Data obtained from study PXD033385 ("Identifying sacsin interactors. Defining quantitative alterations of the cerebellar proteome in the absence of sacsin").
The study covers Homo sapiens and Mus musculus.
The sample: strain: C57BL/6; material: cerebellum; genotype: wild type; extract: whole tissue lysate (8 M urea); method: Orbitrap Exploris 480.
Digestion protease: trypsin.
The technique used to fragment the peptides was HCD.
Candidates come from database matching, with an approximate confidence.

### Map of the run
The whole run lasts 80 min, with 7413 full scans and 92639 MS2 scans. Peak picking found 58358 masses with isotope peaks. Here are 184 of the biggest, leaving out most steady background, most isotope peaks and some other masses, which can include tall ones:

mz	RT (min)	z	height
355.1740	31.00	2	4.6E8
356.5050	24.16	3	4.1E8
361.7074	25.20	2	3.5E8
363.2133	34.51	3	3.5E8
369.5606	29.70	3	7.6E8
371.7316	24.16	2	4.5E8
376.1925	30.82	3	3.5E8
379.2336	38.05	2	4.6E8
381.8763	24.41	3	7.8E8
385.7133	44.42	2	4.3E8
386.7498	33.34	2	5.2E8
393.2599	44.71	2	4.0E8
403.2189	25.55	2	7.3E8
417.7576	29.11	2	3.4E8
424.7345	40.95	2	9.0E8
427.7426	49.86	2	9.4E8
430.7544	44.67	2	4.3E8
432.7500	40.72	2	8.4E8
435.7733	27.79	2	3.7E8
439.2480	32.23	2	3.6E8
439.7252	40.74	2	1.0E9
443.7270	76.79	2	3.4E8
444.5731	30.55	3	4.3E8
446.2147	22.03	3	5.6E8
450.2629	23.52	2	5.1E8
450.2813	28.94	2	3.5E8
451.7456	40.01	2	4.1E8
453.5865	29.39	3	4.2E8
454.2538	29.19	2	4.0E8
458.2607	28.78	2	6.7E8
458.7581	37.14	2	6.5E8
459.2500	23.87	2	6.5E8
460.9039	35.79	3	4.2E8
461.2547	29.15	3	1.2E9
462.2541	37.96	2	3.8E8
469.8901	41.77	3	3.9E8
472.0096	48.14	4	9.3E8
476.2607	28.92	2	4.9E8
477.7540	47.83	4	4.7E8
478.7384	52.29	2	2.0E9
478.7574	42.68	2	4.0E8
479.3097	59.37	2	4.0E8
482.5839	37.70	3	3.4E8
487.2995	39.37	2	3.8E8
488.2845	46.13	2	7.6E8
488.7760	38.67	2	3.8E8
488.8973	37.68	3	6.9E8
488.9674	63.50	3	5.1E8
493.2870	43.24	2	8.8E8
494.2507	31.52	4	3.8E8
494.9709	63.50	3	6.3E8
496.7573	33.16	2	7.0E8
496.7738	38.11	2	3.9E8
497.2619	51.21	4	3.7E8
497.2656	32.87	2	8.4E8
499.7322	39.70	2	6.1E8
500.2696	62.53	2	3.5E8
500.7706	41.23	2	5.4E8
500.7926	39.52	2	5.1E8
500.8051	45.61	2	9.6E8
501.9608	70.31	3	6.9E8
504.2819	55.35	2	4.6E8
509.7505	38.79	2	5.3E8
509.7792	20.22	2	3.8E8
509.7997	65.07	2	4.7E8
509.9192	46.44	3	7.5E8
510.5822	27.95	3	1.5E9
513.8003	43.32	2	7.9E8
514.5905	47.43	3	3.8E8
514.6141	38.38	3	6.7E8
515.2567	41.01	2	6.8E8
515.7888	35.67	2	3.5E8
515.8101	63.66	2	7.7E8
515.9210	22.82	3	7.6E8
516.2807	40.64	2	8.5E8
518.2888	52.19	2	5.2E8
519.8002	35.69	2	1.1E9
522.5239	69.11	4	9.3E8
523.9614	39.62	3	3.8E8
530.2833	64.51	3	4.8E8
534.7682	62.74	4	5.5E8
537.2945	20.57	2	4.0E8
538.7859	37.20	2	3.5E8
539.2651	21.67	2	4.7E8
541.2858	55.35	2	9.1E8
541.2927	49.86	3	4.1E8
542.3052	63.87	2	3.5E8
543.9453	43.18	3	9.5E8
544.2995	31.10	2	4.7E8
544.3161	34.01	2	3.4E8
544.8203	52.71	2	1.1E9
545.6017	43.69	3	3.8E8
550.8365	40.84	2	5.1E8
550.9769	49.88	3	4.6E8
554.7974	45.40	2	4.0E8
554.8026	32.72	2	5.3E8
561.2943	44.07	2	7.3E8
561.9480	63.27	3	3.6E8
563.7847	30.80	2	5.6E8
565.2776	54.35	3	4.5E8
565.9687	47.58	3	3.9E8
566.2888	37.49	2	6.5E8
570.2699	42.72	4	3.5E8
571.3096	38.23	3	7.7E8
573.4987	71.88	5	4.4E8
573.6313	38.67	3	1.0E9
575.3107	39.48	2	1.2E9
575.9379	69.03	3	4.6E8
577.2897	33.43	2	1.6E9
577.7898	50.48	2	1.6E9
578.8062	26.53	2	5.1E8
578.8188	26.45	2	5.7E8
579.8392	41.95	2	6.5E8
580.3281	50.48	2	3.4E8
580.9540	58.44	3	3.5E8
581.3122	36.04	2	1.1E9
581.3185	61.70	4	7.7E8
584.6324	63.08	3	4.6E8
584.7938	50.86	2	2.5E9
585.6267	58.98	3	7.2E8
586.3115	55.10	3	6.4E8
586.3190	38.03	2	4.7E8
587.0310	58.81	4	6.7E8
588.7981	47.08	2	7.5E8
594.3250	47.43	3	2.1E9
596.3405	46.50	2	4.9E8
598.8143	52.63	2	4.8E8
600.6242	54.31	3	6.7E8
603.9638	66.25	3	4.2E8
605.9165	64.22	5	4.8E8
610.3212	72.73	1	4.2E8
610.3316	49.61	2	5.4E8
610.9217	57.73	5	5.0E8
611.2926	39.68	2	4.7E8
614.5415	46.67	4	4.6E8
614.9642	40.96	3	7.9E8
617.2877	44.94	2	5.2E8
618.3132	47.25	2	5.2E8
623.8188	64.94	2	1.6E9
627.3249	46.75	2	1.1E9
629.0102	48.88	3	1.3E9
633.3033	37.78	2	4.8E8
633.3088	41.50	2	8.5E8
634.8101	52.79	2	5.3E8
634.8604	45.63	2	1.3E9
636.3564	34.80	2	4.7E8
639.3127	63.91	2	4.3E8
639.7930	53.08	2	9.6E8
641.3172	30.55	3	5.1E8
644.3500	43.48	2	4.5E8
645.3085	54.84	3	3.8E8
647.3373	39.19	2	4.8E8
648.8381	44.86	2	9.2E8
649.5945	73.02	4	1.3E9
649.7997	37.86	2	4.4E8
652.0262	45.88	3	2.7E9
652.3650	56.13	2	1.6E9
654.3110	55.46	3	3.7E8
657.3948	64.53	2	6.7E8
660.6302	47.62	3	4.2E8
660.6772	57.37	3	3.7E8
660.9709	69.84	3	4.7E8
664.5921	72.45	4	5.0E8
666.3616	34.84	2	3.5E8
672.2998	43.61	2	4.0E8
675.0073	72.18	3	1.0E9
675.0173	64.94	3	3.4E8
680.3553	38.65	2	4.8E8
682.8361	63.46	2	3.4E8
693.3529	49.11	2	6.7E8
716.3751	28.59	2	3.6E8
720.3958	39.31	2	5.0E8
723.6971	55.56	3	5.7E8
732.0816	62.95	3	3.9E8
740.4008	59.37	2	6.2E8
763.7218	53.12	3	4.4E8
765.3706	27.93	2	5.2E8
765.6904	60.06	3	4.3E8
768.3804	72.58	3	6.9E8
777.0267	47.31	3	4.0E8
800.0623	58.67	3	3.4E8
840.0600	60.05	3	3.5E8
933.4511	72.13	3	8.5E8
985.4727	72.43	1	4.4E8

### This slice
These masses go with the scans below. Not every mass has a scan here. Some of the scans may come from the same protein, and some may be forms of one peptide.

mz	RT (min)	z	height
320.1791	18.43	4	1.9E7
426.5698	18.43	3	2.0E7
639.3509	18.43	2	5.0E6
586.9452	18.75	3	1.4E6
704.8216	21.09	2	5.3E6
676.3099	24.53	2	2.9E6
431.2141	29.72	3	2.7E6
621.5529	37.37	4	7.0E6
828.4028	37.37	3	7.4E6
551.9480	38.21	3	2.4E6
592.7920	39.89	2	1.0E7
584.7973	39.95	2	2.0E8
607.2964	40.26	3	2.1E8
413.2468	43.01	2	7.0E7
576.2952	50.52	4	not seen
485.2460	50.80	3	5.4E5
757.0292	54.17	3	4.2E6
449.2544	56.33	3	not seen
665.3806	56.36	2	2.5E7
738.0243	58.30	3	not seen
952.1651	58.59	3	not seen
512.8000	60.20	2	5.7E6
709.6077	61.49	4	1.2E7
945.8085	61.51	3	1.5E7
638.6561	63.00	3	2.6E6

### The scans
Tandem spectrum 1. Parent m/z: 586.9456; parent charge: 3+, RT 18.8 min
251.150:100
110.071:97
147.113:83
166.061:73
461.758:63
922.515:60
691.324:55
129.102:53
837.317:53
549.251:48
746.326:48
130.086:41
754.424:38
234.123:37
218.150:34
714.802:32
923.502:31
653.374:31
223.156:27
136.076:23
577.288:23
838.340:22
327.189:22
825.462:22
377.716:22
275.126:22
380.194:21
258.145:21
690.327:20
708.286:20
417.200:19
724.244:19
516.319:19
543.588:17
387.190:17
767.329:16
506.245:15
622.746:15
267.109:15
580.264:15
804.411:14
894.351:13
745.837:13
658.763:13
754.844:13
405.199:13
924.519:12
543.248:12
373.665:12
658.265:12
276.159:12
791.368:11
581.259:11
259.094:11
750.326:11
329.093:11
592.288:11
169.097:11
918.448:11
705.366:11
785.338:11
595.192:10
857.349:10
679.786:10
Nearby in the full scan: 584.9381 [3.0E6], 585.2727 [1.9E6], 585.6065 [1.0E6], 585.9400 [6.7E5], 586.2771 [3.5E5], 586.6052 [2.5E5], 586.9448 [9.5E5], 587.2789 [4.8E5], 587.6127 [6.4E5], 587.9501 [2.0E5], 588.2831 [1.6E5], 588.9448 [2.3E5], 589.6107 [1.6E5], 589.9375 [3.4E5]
Likeliest peptide: IHEGC(cam)E(-h2o)EPATHNALAK
Certainty: leaning
Also possible: IHEGC(cam)EE(-h2o)PATHNALAK (doubtful)
Fragment ions, taking the likeliest candidate:
mz,ion
251.150,b2
110.071,imm H
147.113,y1
461.758,y9(2+)
922.515,y9
129.102,y1-H2O
837.317,b7
549.251,y15(3+)
746.326,y14-NH3(2+)
130.086,y1-NH3
754.424,y7
218.150,y2
714.802,b13(2+)
653.374,y6
223.156,a2
327.189,y6(2+)
825.462,y8
377.716,y7(2+)
380.194,b3
690.327,y13(2+)
708.286,b6
516.319,y5
267.109,internal-HE
745.837,y14-H2O(2+)
754.844,y14(2+)
329.093,internal-GC(cam)E(-h2o)
592.288,internal-PATHNA
169.097,internal-PA

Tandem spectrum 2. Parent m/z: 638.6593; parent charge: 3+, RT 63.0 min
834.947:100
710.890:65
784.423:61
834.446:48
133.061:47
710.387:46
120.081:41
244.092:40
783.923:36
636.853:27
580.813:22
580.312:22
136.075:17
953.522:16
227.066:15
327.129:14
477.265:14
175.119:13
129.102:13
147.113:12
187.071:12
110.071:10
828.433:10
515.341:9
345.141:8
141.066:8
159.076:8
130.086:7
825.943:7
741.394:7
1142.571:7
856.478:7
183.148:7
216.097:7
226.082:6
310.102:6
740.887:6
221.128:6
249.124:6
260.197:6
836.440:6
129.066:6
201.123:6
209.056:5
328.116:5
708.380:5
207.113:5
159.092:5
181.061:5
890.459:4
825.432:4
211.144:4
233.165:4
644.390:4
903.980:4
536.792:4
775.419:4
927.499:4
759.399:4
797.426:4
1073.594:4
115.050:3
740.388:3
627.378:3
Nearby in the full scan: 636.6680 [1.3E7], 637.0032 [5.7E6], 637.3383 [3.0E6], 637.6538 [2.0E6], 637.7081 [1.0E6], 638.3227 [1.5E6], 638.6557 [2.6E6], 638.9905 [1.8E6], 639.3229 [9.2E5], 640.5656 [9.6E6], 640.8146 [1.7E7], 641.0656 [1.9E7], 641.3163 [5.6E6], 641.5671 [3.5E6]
Likeliest peptide: DQTFFLSQVSQDALRR isolated at M+3
Certainty: fairly confident
Fragment ions:
mz,ion
834.947,y14(2+) isotope
710.890,y12(2+) isotope
784.423,y13(2+) isotope
834.446,y14(2+)
710.387,y12(2+)
120.081,imm F
244.092,b2
783.923,y13(2+)
636.853,y11(2+)
580.813,y10(2+) isotope
580.312,y10(2+)
227.066,b2-NH3
327.129,b3-H2O
175.119,y1
187.071,internal-DA
828.433,y7-NH3
515.341,y4
345.141,b3
159.076,internal-DA-CO
741.394,y6-NH3
216.097,a2
226.082,b2-H2O
221.128,internal-TF-CO
249.124,internal-TF
201.123,internal-LS
328.116,b3-NH3
825.432,y14-H2O(2+)
536.792,y9(2+)
927.499,y8-NH3

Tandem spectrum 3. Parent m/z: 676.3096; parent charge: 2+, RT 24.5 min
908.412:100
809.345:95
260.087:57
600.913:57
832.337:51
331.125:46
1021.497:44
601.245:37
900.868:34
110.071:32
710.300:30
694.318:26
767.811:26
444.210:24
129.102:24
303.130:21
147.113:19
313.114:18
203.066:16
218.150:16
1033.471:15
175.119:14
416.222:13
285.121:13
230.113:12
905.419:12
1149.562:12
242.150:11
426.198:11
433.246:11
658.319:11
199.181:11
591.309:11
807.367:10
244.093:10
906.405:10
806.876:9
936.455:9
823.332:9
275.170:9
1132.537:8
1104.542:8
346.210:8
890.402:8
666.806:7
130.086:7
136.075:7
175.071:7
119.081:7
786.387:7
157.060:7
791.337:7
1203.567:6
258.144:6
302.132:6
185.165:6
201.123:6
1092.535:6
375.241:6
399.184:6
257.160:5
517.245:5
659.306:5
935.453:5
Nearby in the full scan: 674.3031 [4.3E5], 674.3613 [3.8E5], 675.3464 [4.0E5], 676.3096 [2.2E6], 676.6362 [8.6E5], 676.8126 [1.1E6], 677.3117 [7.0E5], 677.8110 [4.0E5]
Likeliest peptide: SDGALVDCGTSAQK
Certainty: confident
Fragment ions:
mz,ion
908.412,y9
809.345,y8
260.087,b3
331.125,b4
1021.497,y10
694.318,y7
444.210,b5
129.102,y1-H2O
303.130,a4
147.113,y1
313.114,b4-H2O
203.066,b2
1149.562,y12
242.150,internal-GAL
426.198,b5-H2O
591.309,y6
244.093,internal-DGA
275.170,y2
1132.537,y12-NH3
346.210,y3
890.402,y9-H2O
130.086,y1-NH3
175.071,a2
791.337,y8-H2O
258.144,y2-NH3
1092.535,y11
257.160,y2-H2O

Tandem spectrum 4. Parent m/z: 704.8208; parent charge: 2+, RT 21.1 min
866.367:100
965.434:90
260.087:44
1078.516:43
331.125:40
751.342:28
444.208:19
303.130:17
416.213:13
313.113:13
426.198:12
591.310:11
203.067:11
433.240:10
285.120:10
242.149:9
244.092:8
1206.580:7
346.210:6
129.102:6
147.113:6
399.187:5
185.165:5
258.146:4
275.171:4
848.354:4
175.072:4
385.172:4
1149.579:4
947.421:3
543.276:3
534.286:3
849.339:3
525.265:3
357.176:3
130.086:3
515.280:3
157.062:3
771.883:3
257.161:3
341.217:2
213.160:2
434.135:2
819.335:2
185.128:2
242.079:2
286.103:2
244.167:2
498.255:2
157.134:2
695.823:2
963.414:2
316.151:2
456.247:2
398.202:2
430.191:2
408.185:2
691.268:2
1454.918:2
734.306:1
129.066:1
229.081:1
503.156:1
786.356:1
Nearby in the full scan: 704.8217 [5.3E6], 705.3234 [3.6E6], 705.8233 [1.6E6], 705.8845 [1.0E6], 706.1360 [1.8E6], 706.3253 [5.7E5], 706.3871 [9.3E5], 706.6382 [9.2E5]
Compared with scan 3, the neutral mass is about 57.02 Da heavier. Recurring here: that scan's b2, b3, b4, b5, y1, y2, y3 and y6. Moved by the same mass: scan 3's y7 to 751.342, y8 to 866.367, y9 to 965.434, y10 to 1078.516, y12 to 1206.580.
Likeliest peptide: SDGALVDC(cam)GTSAQK
Certainty: confident
Fragment ions:
mz,ion
866.367,y8
965.434,y9
260.087,b3
1078.516,y10
331.125,b4
751.342,y7
444.208,b5
303.130,a4
416.213,y4-NH3
313.113,b4-H2O
426.198,b5-H2O
591.310,y6
203.067,b2
433.240,y4
242.149,internal-GAL
244.092,internal-DGA
1206.580,y12
346.210,y3
129.102,y1-H2O
147.113,y1
185.165,internal-LV-CO
258.146,y2-NH3
275.171,y2
848.354,y8-H2O
175.072,a2
947.421,y9-H2O
543.276,b6
534.286,y5
849.339,y8-NH3
525.265,b6-H2O
357.176,internal-DGAL
130.086,y1-NH3
515.280,a6
257.161,y2-H2O
341.217,internal-GALV
213.160,internal-LV
434.135,internal-DC(cam)GT
185.128,internal-AL
242.079,b3-H2O
157.134,internal-AL-CO
695.823,parent-H2O(2+)
734.306,y7-NH3
129.066,internal-GA

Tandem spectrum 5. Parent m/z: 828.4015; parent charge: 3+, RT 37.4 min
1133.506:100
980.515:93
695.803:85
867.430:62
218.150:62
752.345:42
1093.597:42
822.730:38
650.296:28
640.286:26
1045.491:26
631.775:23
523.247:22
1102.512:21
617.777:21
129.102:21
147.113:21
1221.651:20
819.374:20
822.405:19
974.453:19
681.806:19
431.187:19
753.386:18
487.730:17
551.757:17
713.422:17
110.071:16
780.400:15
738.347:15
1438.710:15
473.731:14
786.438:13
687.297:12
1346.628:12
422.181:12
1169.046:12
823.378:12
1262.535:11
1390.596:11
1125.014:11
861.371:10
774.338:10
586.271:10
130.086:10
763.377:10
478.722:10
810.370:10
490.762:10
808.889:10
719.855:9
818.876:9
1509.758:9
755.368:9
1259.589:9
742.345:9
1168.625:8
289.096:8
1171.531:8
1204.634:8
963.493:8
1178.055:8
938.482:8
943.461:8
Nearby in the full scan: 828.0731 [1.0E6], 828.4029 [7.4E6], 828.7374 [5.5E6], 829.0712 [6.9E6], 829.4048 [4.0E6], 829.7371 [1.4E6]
Likeliest peptide: MFDRHSSLAGC(cam)QIINYRTDAK
Certainty: confident
Fragment ions:
mz,ion
980.515,y8
695.803,b12(2+)
867.430,y7
218.150,y2
752.345,b13(2+)
1093.597,y9
822.730,parent-NH3(3+)
1045.491,b9
631.775,b11(2+)
523.247,b9(2+)
1102.512,b10
129.102,y1-H2O
147.113,y1
1221.651,y10
822.405,parent-H2O(3+)
974.453,b8
431.187,b7(2+)
753.386,y6
487.730,b8(2+)
551.757,b10(2+)
110.071,imm H
1438.710,y12
687.297,b5
422.181,b7-H2O(2+)
1169.046,b20(2+)
1262.535,b11
1390.596,b12
1125.014,b19-NH3(2+)
861.371,b7
774.338,b6
130.086,y1-NH3
478.722,b8-H2O(2+)
490.762,y8(2+)
808.889,b14(2+)
719.855,y12(2+)
1509.758,y13
755.368,y13(2+)
289.096,internal-C(cam)Q
1204.634,y10-NH3
963.493,y8-NH3

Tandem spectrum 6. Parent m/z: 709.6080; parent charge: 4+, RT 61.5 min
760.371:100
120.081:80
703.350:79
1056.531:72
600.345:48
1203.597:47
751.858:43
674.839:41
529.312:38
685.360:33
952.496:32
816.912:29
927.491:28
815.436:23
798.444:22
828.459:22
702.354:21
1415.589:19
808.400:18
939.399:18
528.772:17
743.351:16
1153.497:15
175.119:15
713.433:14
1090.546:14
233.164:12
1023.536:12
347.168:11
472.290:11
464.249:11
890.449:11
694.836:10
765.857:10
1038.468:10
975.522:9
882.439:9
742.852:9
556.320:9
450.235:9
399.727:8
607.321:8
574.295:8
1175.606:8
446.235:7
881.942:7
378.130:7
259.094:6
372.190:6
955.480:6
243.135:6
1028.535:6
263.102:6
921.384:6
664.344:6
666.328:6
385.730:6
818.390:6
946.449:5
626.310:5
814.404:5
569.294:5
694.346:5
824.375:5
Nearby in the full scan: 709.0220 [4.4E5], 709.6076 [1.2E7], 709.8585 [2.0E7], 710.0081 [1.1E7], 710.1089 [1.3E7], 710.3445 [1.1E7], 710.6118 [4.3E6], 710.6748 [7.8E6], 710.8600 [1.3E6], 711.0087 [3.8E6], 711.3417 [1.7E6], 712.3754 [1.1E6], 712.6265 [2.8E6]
Likeliest peptide: TNRLAELEEFINGPNNAHIQQVGDR
Certainty: confident
Fragment ions:
mz,ion
760.371,y14(2+)
120.081,imm F
703.350,y13(2+)
1056.531,b9
1203.597,b10
751.858,y14-NH3(2+)
674.839,y12(2+)
685.360,b6
952.496,y8
816.912,y15(2+)
927.491,b8
815.436,y7
798.444,b7
702.354,y6
808.400,y15-NH3(2+)
528.772,b9(2+)
175.119,y1
1023.536,y9
347.168,y3
464.249,b8(2+)
890.449,y16(2+)
694.836,y13-NH3(2+)
882.439,y16-NH3(2+) isotope
556.320,b5
450.235,y12(3+)
399.727,b7(2+)
574.295,y5
1175.606,a10
446.235,y4
881.942,y16-NH3(2+)
259.094,internal-EE
243.135,internal-EL
1028.535,a9
666.328,y12-NH3(2+)
946.449,y17-NH3(2+)
626.310,y11(2+)
569.294,y10(2+)
694.346,y13-H2O(2+)
Further peaks fit a co-eluting peptide: EHINLGC(cam)DVDFDIAGPSIR (3+), giving y4 472.290, y5 529.312, y6 600.345, b5 607.321, b6 664.344, y7 713.433, b7 824.375, y8 828.459, b8 939.399, y9 975.522, b9 1038.468, y10 1090.546, b10 1153.497, b12 1415.589

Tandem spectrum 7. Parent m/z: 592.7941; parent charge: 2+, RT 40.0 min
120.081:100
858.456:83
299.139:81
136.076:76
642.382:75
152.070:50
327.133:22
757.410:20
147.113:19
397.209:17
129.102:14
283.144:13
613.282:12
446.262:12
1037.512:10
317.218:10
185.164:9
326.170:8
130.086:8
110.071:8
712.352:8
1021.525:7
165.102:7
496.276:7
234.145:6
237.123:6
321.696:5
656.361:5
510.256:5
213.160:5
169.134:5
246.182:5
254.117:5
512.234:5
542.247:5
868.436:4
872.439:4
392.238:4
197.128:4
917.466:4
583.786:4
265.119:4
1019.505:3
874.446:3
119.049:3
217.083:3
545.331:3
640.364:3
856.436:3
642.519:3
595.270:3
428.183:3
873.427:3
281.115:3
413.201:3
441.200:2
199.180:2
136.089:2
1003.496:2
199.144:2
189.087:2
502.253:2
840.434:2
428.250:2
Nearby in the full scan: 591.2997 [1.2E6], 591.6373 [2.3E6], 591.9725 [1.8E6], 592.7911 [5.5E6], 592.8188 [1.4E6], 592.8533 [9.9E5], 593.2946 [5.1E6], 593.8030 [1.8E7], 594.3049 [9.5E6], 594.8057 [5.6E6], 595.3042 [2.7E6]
Likeliest peptide: no reliable match

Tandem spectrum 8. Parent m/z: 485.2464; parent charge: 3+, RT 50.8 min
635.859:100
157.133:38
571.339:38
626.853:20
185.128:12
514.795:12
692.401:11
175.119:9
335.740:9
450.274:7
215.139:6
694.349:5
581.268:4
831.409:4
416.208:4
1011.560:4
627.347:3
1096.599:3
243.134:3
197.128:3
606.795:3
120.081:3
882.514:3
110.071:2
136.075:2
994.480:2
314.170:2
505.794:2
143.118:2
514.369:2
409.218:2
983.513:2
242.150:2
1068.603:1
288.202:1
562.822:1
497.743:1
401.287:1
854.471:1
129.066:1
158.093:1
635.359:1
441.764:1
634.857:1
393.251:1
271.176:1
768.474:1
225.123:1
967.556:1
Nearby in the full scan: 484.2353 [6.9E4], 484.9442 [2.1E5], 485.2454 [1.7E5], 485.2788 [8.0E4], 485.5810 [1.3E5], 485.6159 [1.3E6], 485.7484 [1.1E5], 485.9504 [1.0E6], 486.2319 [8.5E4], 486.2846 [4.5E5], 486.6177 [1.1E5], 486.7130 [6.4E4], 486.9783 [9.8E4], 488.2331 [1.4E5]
Likeliest peptide: AGIAFYHLGDYAR
Certainty: fairly confident
Fragment ions:
mz,ion
175.119,y1
694.349,y6
581.268,y5
831.409,y7
416.208,y7(2+)
606.795,y10(2+)
120.081,imm F
110.071,imm H
136.075,imm Y
994.480,y8
409.218,y3
242.150,b3
497.743,y8(2+)
129.066,b2
158.093,y1-NH3

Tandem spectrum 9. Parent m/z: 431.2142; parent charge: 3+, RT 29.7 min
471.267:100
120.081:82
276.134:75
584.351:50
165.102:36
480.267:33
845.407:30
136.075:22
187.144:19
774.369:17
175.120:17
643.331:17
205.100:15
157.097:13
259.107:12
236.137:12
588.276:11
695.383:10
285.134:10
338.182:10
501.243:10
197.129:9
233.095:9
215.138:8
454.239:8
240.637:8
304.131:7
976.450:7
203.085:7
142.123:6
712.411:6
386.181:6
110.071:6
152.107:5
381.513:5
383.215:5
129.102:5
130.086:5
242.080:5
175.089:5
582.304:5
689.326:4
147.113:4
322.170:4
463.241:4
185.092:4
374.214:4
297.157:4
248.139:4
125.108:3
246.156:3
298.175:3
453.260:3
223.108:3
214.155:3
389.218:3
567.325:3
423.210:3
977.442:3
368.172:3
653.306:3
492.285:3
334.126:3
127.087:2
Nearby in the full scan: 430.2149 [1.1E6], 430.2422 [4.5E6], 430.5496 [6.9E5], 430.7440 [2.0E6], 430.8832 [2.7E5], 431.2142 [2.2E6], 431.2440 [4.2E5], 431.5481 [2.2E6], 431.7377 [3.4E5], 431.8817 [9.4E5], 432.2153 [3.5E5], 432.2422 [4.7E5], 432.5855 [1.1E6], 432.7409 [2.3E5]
Likeliest peptide: LTTMAMYPHAR
Certainty: confident
Fragment ions:
mz,ion
480.267,y4
845.407,y7
136.075,imm Y
187.144,a2
774.369,y6
175.120,y1
643.331,y5
197.129,b2-H2O
215.138,b2
240.637,y4(2+)
304.131,internal-TMA
976.450,y8
110.071,imm H
383.215,y3
322.170,y5(2+)
463.241,y4-NH3
246.156,y2
298.175,b3-H2O
423.210,y7(2+)
334.126,internal-MAM
Further peaks fit a co-eluting peptide: FHTITTSYYR (3+), giving b2 285.134, y2 338.182, b3 386.181, y3 501.243, y4 588.276, y5 689.326

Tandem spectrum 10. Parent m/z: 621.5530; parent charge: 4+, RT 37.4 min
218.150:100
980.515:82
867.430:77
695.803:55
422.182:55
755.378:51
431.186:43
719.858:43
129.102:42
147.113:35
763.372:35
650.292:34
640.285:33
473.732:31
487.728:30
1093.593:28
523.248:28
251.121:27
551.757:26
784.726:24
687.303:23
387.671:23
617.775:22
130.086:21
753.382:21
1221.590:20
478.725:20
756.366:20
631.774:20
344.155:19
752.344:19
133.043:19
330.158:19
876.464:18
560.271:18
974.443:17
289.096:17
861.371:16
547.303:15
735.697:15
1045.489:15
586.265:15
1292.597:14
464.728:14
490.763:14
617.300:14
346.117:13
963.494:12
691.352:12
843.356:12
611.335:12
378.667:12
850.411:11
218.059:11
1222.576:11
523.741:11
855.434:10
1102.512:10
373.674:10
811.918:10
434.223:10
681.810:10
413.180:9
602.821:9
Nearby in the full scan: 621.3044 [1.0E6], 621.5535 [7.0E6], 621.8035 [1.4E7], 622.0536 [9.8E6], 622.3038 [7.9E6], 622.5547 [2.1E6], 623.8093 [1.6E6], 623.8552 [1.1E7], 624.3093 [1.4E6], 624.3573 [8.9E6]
Same neutral mass as scan 5, in a different charge state and at about the same time. Shared peaks include scan 5's y2, y6, y7, y8, y8(2+), y9, y12(2+) and y13(2+).
Likeliest peptide: MFDRHSSLAGC(cam)QIINYRTDAK
Certainty: confident
Fragment ions:
mz,ion
218.150,y2
980.515,y8
867.430,y7
695.803,b12(2+)
422.182,b7-H2O(2+)
755.378,y13(2+)
431.186,b7(2+)
719.858,y12(2+)
129.102,y1-H2O
147.113,y1
487.728,b8(2+)
1093.593,y9
523.248,b9(2+)
251.121,a2
551.757,b10(2+)
784.726,y20(3+)
687.303,b5
387.671,b6(2+)
130.086,y1-NH3
753.382,y6
478.725,b8-H2O(2+)
631.774,b11(2+)
344.155,b5(2+)
752.344,b13(2+)
133.043,imm C(cam)
974.443,b8
289.096,internal-C(cam)Q
861.371,b7
547.303,y9(2+)
735.697,y19(3+)
1045.489,b9
490.763,y8(2+)
617.300,parent-NH3(4+)
346.117,internal-GC(cam)Q
963.494,y8-NH3
691.352,y11(2+)
843.356,b7-H2O
611.335,y10(2+)
378.667,b6-H2O(2+)
850.411,y7-NH3
218.059,internal-GC(cam)
855.434,y15(2+)
1102.512,b10
811.918,y14(2+)
434.223,y4
602.821,y10-NH3(2+)

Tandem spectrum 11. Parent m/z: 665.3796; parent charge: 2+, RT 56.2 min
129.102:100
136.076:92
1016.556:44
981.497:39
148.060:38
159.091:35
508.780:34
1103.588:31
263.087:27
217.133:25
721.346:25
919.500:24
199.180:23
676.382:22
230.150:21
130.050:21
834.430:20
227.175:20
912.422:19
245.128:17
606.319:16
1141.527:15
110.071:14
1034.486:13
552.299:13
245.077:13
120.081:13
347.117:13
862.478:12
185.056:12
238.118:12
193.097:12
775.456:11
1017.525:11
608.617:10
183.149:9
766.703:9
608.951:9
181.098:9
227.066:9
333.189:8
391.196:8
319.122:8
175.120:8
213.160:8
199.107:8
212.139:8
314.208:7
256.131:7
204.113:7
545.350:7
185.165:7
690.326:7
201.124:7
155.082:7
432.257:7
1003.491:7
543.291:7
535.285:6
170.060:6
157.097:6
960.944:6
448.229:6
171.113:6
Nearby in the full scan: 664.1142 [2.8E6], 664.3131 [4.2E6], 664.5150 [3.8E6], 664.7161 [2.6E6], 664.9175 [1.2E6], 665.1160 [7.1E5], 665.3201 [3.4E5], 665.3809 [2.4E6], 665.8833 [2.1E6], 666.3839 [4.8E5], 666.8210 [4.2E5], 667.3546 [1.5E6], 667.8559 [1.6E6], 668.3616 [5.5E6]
Likeliest peptide: LLSPGSVMLVSAR
Certainty: confident
Fragment ions:
mz,ion
1016.556,y10
508.780,y10(2+)
1103.588,y11
919.500,y9
199.180,a2
676.382,y6
227.175,b2
552.299,y11(2+)
862.478,y8
775.456,y7
333.189,y3
175.120,y1
314.208,b3
432.257,y4
543.291,y11-H2O(2+)

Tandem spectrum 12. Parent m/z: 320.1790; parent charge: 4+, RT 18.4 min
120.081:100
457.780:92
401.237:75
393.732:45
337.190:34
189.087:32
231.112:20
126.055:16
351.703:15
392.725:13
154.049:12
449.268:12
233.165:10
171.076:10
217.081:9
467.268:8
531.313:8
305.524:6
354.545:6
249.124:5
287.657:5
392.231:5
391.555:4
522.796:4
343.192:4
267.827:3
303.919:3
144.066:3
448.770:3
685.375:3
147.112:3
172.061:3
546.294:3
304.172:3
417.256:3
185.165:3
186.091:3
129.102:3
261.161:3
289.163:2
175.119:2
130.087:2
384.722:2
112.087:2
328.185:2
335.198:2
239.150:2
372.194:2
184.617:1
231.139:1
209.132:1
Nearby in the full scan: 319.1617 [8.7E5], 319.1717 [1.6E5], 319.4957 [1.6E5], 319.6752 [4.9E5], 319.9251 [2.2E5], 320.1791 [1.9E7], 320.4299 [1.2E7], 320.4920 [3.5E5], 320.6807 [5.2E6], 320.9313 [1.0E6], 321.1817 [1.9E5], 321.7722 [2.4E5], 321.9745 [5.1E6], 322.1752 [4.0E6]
Likeliest peptide: SEFLVRENRK
Certainty: confident
Fragment ions:
mz,ion
120.081,imm F
457.780,y7(2+)
401.237,y6(2+)
189.087,a2
351.703,y5(2+)
392.725,y6-NH3(2+)
449.268,y7-NH3(2+)
233.165,internal-FL-CO
217.081,b2
531.313,y8(2+)
305.524,y7(3+)
354.545,y8(3+)
392.231,y6-H2O(2+)
522.796,y8-NH3(2+)
343.192,y5-NH3(2+)
267.827,y6(3+)
448.770,y7-H2O(2+)
685.375,y5-NH3
147.112,y1
546.294,y4
417.256,y3
129.102,y1-H2O
261.161,internal-FL
130.087,y1-NH3
112.087,imm R-NH3
209.132,y3(2+)

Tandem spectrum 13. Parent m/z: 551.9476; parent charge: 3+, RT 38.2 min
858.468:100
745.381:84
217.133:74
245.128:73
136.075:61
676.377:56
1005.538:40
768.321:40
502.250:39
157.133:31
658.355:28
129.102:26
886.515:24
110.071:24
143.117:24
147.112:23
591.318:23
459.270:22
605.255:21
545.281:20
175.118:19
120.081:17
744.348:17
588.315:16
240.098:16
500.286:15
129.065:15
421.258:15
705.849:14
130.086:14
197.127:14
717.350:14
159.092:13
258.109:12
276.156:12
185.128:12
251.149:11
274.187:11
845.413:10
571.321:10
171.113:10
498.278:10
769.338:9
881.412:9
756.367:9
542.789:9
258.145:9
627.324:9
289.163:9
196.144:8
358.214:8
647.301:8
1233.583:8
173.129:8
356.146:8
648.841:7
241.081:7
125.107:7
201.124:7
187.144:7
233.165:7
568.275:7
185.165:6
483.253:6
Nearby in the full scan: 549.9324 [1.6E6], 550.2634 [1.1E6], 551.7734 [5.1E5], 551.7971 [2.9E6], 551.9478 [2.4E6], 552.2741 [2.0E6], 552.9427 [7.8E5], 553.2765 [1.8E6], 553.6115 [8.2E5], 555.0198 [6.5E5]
Likeliest peptide: AVLHPTGPLYCPEEK
Certainty: confident
Fragment ions:
mz,ion
136.075,imm Y
676.377,b7
768.321,y6
502.250,y4
129.102,y1-H2O
886.515,b9
110.071,imm H
143.117,a2
147.112,y1
605.255,y5
421.258,b4
130.086,y1-NH3
276.156,y2
171.113,b2
881.412,y7
258.145,y2-H2O
1233.583,y11
356.146,internal-PEE

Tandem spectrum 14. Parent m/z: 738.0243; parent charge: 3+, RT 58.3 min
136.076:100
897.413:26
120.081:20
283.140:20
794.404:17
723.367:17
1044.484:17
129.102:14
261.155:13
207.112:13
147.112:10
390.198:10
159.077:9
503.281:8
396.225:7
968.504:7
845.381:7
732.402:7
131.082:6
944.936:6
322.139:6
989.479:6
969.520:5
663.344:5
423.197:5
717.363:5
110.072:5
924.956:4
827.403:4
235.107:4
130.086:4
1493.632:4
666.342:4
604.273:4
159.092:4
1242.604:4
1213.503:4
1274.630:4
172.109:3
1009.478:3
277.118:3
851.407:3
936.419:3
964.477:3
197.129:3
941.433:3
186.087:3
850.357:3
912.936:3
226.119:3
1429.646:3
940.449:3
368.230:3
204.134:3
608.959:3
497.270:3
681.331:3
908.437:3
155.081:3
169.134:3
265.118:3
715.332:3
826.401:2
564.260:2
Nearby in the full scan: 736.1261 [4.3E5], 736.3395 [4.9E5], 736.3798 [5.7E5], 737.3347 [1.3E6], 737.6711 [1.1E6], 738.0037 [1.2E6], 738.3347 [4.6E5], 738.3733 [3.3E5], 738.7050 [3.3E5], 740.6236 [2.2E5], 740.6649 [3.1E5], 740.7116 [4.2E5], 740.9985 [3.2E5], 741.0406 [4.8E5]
Likeliest peptide: AYEFAERCNEPAVWSQLAK
Certainty: fairly confident
Fragment ions:
mz,ion
136.076,imm Y
120.081,imm F
129.102,y1-H2O
207.112,a2
147.112,y1
732.402,y6
989.479,y17(2+)
924.956,y16(2+)
235.107,b2
130.086,y1-NH3
159.092,imm W
1213.503,b10

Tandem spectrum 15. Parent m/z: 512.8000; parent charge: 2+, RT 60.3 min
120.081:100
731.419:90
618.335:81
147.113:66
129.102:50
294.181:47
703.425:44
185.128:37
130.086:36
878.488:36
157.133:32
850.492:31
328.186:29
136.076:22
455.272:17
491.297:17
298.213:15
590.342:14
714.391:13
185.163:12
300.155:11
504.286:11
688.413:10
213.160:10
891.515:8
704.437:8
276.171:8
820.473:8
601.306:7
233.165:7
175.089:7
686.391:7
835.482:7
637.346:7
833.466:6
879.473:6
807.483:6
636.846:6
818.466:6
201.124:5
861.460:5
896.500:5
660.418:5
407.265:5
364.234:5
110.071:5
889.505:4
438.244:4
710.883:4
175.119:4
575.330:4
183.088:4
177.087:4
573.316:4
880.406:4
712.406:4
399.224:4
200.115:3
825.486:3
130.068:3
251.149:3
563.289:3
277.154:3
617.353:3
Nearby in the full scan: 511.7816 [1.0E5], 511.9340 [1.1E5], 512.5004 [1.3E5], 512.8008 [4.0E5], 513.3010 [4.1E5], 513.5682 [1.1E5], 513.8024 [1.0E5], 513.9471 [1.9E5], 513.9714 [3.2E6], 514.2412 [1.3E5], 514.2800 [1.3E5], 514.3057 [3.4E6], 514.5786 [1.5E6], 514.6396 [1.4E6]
Likeliest peptide: (carb)-RIAAYLFK
Certainty: fairly confident
Fragment ions:
mz,ion
120.081,imm F
731.419,b6
618.335,b5
147.113,y1
129.102,y1-H2O
294.181,y2
703.425,a6
185.128,internal-IA
130.086,y1-NH3
878.488,b7
157.133,internal-IA-CO
850.492,a7
136.076,imm Y
455.272,b4
590.342,a5
714.391,b6-NH3
504.286,parent-NH3(2+)
276.171,y2-H2O
601.306,b5-NH3
861.460,b7-NH3
407.265,y3
438.244,b4-NH3
712.406,y6
200.115,b1
825.486,y7
277.154,y2-NH3

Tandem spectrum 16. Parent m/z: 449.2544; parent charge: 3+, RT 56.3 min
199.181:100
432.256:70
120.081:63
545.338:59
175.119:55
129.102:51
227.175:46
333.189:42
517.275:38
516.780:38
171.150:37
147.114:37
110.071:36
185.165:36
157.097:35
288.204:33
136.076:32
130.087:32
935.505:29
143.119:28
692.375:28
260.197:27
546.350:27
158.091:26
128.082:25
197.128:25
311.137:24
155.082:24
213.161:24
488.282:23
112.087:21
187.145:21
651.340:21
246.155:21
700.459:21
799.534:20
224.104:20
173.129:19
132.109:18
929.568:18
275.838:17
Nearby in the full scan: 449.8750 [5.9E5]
Against scan 11, this peptide measures about 16.00 Da heavier. Shared peaks include scan 11's b2, y1, y3 and y4. Shifted by that mass, divided by the ion's charge: scan 11's y6 to 692.375, y9 to 935.505, y10(2+) to 516.780.
Likeliest peptide: LLSPGSVM(ox)LVSAR
Certainty: confident
Fragment ions:
mz,ion
199.181,a2
432.256,y4
545.338,y5
175.119,y1
227.175,b2
333.189,y3
516.780,y10(2+)
935.505,y9
692.375,y6
158.091,y1-NH3
112.087,imm R-NH3
246.155,y2

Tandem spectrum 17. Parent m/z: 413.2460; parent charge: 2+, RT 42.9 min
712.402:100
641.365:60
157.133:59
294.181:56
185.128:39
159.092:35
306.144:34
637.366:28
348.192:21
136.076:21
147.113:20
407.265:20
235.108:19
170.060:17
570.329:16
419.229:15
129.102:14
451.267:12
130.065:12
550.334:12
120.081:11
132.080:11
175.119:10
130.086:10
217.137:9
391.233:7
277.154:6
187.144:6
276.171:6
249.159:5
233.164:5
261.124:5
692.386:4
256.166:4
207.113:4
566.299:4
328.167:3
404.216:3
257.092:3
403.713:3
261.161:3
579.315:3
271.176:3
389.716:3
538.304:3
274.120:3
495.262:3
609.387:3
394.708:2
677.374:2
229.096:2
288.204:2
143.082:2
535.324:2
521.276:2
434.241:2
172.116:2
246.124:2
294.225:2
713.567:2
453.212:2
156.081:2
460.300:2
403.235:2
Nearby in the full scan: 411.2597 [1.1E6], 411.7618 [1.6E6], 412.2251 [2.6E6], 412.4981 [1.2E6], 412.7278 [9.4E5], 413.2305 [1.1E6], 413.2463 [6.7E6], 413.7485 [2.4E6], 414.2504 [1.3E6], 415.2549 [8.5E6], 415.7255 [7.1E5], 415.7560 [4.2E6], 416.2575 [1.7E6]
Against scan 15, the neutral mass is about 199.11 Da lighter. Recurring here: that scan's y1, y2, y3 and y6. Shifted by that mass: scan 15's b4 to 256.166 (b3 here), b5 to 419.229 (b4 here).
Likeliest peptide: IAAYLFK
Certainty: confident
Fragment ions:
mz,ion
712.402,y6
641.365,y5
157.133,a2
294.181,y2
185.128,b2
306.144,internal-AAY
348.192,y6-NH3(2+)
136.076,imm Y
147.113,y1
407.265,y3
235.108,internal-AY
570.329,y4
419.229,b4
129.102,y1-H2O
120.081,imm F
130.086,y1-NH3
391.233,a4
277.154,y2-NH3
276.171,y2-H2O
233.164,internal-LF-CO
256.166,b3
207.113,internal-AY-CO
261.161,internal-LF
495.262,internal-AYLF
143.082,internal-AA

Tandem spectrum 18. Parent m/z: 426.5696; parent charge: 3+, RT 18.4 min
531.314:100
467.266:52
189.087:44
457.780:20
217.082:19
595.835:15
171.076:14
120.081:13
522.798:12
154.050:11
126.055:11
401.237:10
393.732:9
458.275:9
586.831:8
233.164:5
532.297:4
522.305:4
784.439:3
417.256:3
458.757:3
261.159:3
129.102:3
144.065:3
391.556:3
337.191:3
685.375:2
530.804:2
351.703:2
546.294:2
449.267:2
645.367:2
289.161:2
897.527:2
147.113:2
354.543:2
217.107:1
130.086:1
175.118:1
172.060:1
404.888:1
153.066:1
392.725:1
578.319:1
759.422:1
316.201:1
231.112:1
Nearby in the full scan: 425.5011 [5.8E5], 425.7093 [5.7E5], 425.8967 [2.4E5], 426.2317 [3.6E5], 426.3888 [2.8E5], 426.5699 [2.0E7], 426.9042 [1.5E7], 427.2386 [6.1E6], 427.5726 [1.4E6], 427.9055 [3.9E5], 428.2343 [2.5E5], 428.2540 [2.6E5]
The same neutral mass as scan 12, at another charge and at about the same time. Recurring here: scan 12's y1, y3, y4, y5(2+), y6(2+), y7(2+), y8(2+) and y8(3+).
Likeliest peptide: SEFLVRENRK
Certainty: confident
Fragment ions:
mz,ion
531.314,y8(2+)
189.087,a2
457.780,y7(2+)
217.082,b2
595.835,y9(2+)
120.081,imm F
522.798,y8-NH3(2+)
401.237,y6(2+)
586.831,y9-H2O(2+)
233.164,internal-FL-CO
522.305,y8-H2O(2+)
784.439,y6-NH3
417.256,y3
261.159,internal-FL
129.102,y1-H2O
685.375,y5-NH3
351.703,y5(2+)
546.294,y4
449.267,y7-NH3(2+)
897.527,y7-NH3
147.113,y1
354.543,y8(3+)
130.086,y1-NH3
392.725,y6-NH3(2+)

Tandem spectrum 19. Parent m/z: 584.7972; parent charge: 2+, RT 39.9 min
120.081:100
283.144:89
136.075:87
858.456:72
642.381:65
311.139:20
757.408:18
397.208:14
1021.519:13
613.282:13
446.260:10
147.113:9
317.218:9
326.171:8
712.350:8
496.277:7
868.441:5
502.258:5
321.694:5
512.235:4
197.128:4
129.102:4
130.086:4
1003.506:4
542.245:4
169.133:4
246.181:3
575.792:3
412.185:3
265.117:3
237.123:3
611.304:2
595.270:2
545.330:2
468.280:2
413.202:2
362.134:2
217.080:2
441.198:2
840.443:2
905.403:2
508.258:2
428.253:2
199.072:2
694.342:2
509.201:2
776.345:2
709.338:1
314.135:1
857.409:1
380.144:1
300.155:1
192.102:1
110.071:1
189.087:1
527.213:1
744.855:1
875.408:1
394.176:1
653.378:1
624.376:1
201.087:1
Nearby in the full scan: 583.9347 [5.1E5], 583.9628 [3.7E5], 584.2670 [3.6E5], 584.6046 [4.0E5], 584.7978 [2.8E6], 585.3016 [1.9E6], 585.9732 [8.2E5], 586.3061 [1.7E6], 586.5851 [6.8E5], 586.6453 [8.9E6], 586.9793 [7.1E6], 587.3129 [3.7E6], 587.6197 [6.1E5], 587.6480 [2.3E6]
Likeliest peptide: FYTDPVEAVK
Certainty: confident
Fragment ions:
mz,ion
120.081,imm F
283.144,a2
136.075,imm Y
858.456,y8
642.381,y6
311.139,b2
757.408,y7
397.208,internal-PVEA
1021.519,y9
446.260,y4
147.113,y1
317.218,y3
326.171,internal-PVE
496.277,internal-PVEAV
502.258,y9-H2O(2+)
321.694,y6(2+)
197.128,internal-PV
129.102,y1-H2O
130.086,y1-NH3
1003.506,y9-H2O
169.133,internal-PV-CO
246.181,y2
575.792,parent-H2O(2+)
412.185,b3
265.117,internal-YT
237.123,internal-YT-CO
545.330,y5
413.202,internal-TDPV
362.134,internal-YTD-H2O
217.080,internal-TD
441.198,internal-DPVE
840.443,y8-H2O
905.403,b8-H2O
428.253,y4-H2O
199.072,internal-TD-H2O
509.201,b4-H2O
314.135,internal-TDP
380.144,internal-YTD
300.155,internal-VEA
189.087,internal-TD-CO
527.213,b4
394.176,b3-H2O
624.376,y6-H2O
201.087,internal-EA

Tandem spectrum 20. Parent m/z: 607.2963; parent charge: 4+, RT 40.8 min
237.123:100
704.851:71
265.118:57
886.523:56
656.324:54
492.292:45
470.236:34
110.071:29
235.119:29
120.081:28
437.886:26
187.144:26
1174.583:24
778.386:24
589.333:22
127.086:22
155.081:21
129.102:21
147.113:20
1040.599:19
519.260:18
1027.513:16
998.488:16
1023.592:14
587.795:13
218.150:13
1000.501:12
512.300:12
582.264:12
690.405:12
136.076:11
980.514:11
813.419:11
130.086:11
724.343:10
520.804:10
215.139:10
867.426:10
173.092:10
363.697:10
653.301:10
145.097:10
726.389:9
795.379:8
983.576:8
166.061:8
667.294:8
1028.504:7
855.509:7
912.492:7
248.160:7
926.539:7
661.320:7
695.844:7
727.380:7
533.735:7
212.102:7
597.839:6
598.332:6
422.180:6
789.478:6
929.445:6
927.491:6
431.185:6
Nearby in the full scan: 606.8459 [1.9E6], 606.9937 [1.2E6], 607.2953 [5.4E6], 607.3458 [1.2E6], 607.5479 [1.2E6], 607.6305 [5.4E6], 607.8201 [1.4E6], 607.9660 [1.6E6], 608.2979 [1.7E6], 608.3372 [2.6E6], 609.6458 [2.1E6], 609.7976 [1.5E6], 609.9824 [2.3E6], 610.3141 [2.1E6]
Compared with scan 5, the neutral mass is about 57.03 Da lighter. Shared peaks include scan 5's b7(2+), y1, y2, y7 and y8. Shifted by that mass, divided by the ion's charge: scan 5's b12(2+) to 667.294.
Likeliest peptide: MFDRHSSLAGCQIINYRTDAK
Certainty: fairly confident
Fragment ions:
mz,ion
110.071,imm H
120.081,imm F
129.102,y1-H2O
147.113,y1
218.150,y2
136.076,imm Y
980.514,y8
130.086,y1-NH3
867.426,y7
667.294,b12(2+)
422.180,b7-H2O(2+)
431.185,b7(2+)

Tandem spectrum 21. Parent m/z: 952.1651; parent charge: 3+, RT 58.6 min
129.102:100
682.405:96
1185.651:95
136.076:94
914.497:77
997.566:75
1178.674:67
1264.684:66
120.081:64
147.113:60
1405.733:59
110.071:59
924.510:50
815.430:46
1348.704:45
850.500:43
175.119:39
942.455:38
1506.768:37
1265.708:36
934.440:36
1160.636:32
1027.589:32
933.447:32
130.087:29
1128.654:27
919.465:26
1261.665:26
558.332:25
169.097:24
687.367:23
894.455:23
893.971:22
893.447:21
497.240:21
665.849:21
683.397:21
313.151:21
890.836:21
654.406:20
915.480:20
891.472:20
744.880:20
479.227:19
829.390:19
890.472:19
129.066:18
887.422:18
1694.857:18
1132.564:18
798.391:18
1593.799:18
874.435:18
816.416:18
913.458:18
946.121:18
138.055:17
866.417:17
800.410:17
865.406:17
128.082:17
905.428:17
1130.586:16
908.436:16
Likeliest peptide: IRAGGAGVPAFYTSTGYGTLVQEGGSPIK
Certainty: confident
Fragment ions:
mz,ion
129.102,y1-H2O
682.405,b8
1185.651,y12
136.076,imm Y
914.497,y9
997.566,b11
120.081,imm F
147.113,y1
1405.733,y14
815.430,y8
1348.704,b14
850.500,b10
1506.768,b16
1160.636,b12
1027.589,y10
130.087,y1-NH3
1261.665,b13
558.332,y6
169.097,internal-PA
687.367,y7
665.849,b14-H2O(2+)
654.406,a8
744.880,b16-H2O(2+)
479.227,internal-PAFY
129.066,internal-AG
1694.857,y17
798.391,y8-NH3
1593.799,y16

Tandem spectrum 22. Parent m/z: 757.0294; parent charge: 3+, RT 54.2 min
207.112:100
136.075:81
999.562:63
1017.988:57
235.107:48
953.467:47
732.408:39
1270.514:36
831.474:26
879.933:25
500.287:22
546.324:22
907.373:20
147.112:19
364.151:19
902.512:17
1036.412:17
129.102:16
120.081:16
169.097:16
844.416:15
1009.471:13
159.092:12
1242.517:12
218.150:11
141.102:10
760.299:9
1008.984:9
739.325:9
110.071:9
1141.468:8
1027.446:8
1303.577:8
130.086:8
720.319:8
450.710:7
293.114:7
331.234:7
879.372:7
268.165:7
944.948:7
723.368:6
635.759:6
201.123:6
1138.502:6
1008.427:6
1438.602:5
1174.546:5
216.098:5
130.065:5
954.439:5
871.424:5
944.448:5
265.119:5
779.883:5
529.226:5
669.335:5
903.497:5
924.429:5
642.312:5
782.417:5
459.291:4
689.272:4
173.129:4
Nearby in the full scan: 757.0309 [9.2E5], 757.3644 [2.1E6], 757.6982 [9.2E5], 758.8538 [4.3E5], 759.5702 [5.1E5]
Relative to scan 14, the neutral mass is about 57.02 Da heavier. The peaks in common include scan 14's b2, y1 and y6. Shifted by that mass, divided by the ion's charge: that scan's b10 to 1270.514, y16(2+) to 953.467, y17(2+) to 1017.988.
Likeliest peptide: AYEFAERC(cam)NEPAVWSQLAK
Certainty: confident
Fragment ions:
mz,ion
207.112,a2
136.075,imm Y
999.562,y9
1017.988,y17(2+)
235.107,b2
953.467,y16(2+)
732.408,y6
1270.514,b10
831.474,y7
879.933,y15(2+)
500.287,y9(2+)
546.324,y5
147.112,y1
364.151,b3
902.512,y8
129.102,y1-H2O
120.081,imm F
169.097,internal-PA
844.416,y14(2+)
1009.471,y17-NH3(2+)
159.092,imm W
1242.517,a10
218.150,y2
141.102,internal-PA-CO
1008.984,y17-H2O(2+)
1141.468,b9
130.086,y1-NH3
293.114,internal-YE
331.234,y3
268.165,internal-PAV
944.948,y16-NH3(2+)
635.759,b10(2+)
201.123,y2-NH3
1438.602,b12
216.098,internal-SQ
871.424,y15-NH3(2+)
265.119,internal-YE-CO
779.883,y13(2+)
669.335,internal-PAVWSQ
459.291,y4

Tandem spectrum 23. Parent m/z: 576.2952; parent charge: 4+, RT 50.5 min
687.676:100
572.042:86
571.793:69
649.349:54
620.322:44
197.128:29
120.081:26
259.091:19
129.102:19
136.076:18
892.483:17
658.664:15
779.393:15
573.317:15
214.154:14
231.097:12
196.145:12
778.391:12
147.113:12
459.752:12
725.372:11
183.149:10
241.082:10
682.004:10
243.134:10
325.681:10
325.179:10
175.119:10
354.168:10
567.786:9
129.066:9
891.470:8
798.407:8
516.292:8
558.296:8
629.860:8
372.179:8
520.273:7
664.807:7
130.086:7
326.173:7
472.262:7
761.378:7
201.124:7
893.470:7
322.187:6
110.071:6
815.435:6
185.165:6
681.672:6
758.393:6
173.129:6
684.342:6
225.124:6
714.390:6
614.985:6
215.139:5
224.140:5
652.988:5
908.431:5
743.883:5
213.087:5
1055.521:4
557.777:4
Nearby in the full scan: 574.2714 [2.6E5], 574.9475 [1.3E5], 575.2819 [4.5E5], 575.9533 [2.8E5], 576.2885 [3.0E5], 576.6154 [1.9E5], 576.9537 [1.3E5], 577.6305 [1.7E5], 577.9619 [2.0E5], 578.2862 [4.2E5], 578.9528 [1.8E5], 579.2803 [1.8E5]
Likeliest peptide: QISDGEREELNLTANRLMGR
Certainty: confident
Fragment ions:
mz,ion
687.676,y18(3+)
572.042,parent-NH3(4+)
571.793,parent-H2O(4+)
620.322,y16(3+)
197.128,internal-LT-H2O
259.091,internal-EE
658.664,y17(3+)
573.317,y10(2+)
214.154,a2
231.097,internal-EE-CO
459.752,y8(2+)
725.372,y19(3+)
241.082,internal-EE-H2O
243.134,internal-EL
175.119,y1
354.168,internal-EEL-H2O
516.292,y9(2+)
558.296,y14(3+)
629.860,y11(2+)
372.179,internal-EEL
201.124,internal-IS
173.129,internal-IS-CO
225.124,b2-NH3
215.139,internal-LT
224.140,b2-H2O
1055.521,b19-H2O(2+)

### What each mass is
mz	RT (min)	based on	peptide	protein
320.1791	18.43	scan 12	SEFLVRENRK	Pura (or a close relative)
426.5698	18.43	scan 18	SEFLVRENRK	Pura (or a close relative)
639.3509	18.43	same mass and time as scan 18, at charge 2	SEFLVRENRK	Pura (or a close relative)
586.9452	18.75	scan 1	IHEGC(cam)E(-h2o)EPATHNALAK (site uncertain)	Cltc
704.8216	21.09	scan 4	SDGALVDC(cam)GTSAQK	Spr
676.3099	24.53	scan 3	SDGALVDCGTSAQK	Spr
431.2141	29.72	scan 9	LTTMAMYPHAR	a variant or close relative of Rhot1
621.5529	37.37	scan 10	MFDRHSSLAGC(cam)QIINYRTDAK	Cltc
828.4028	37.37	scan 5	MFDRHSSLAGC(cam)QIINYRTDAK	Cltc
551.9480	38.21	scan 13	AVLHPTGPLYCPEEK	Rhot1
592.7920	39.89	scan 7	no label	-
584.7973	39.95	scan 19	FYTDPVEAVK	Oxct1
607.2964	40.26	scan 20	MFDRHSSLAGCQIINYRTDAK	Cltc
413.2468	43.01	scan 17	IAAYLFK	Cltc
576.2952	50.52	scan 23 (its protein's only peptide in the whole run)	QISDGEREELNLTANRLMGR	Bag2 (rests on one peptide)
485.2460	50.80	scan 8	AGIAFYHLGDYAR	Ttc9b
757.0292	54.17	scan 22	AYEFAERC(cam)NEPAVWSQLAK	Cltc
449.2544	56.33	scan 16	LLSPGSVM(ox)LVSAR	Spr
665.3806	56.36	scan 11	LLSPGSVMLVSAR	Spr
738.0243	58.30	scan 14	AYEFAERCNEPAVWSQLAK	Cltc
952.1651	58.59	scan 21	IRAGGAGVPAFYTSTGYGTLVQEGGSPIK	Oxct1
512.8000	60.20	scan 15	(carb)-RIAAYLFK	Cltc
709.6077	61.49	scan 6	TNRLAELEEFINGPNNAHIQQVGDR	Cltc
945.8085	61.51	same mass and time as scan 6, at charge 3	TNRLAELEEFINGPNNAHIQQVGDR	Cltc
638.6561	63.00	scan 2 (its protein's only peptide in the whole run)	DQTFFLSQVSQDALRR isolated at M+3	Trmu (rests on one peptide)

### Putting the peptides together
- Scans 1, 5, 6, 10, 14, 15, 17, 20 and 22: 6 peptides of Clathrin heavy chain 1 (Cltc, Q68FD5). These scans cover residues 141-161, 866-881, 1095-1113, 1180-1204 and 1509-1516 of its 1675 residues.
- Scans 3, 4, 11 and 16: 2 peptides of Sepiapterin reductase (Spr, Q64105). These scans cover residues 31-43 and 228-241 of its 261 residues.
- Scans 9 and 13: 2 peptides of Mitochondrial Rho GTPase 1 (Rhot1, Q8BG51) or of its close relatives.
- Scans 19 and 21: 2 peptides of Succinyl-CoA:3-ketoacid coenzyme A transferase 1, mitochondrial (Oxct1, Q9D0K2). These scans cover residues 42-51 and 145-173 of its 520 residues.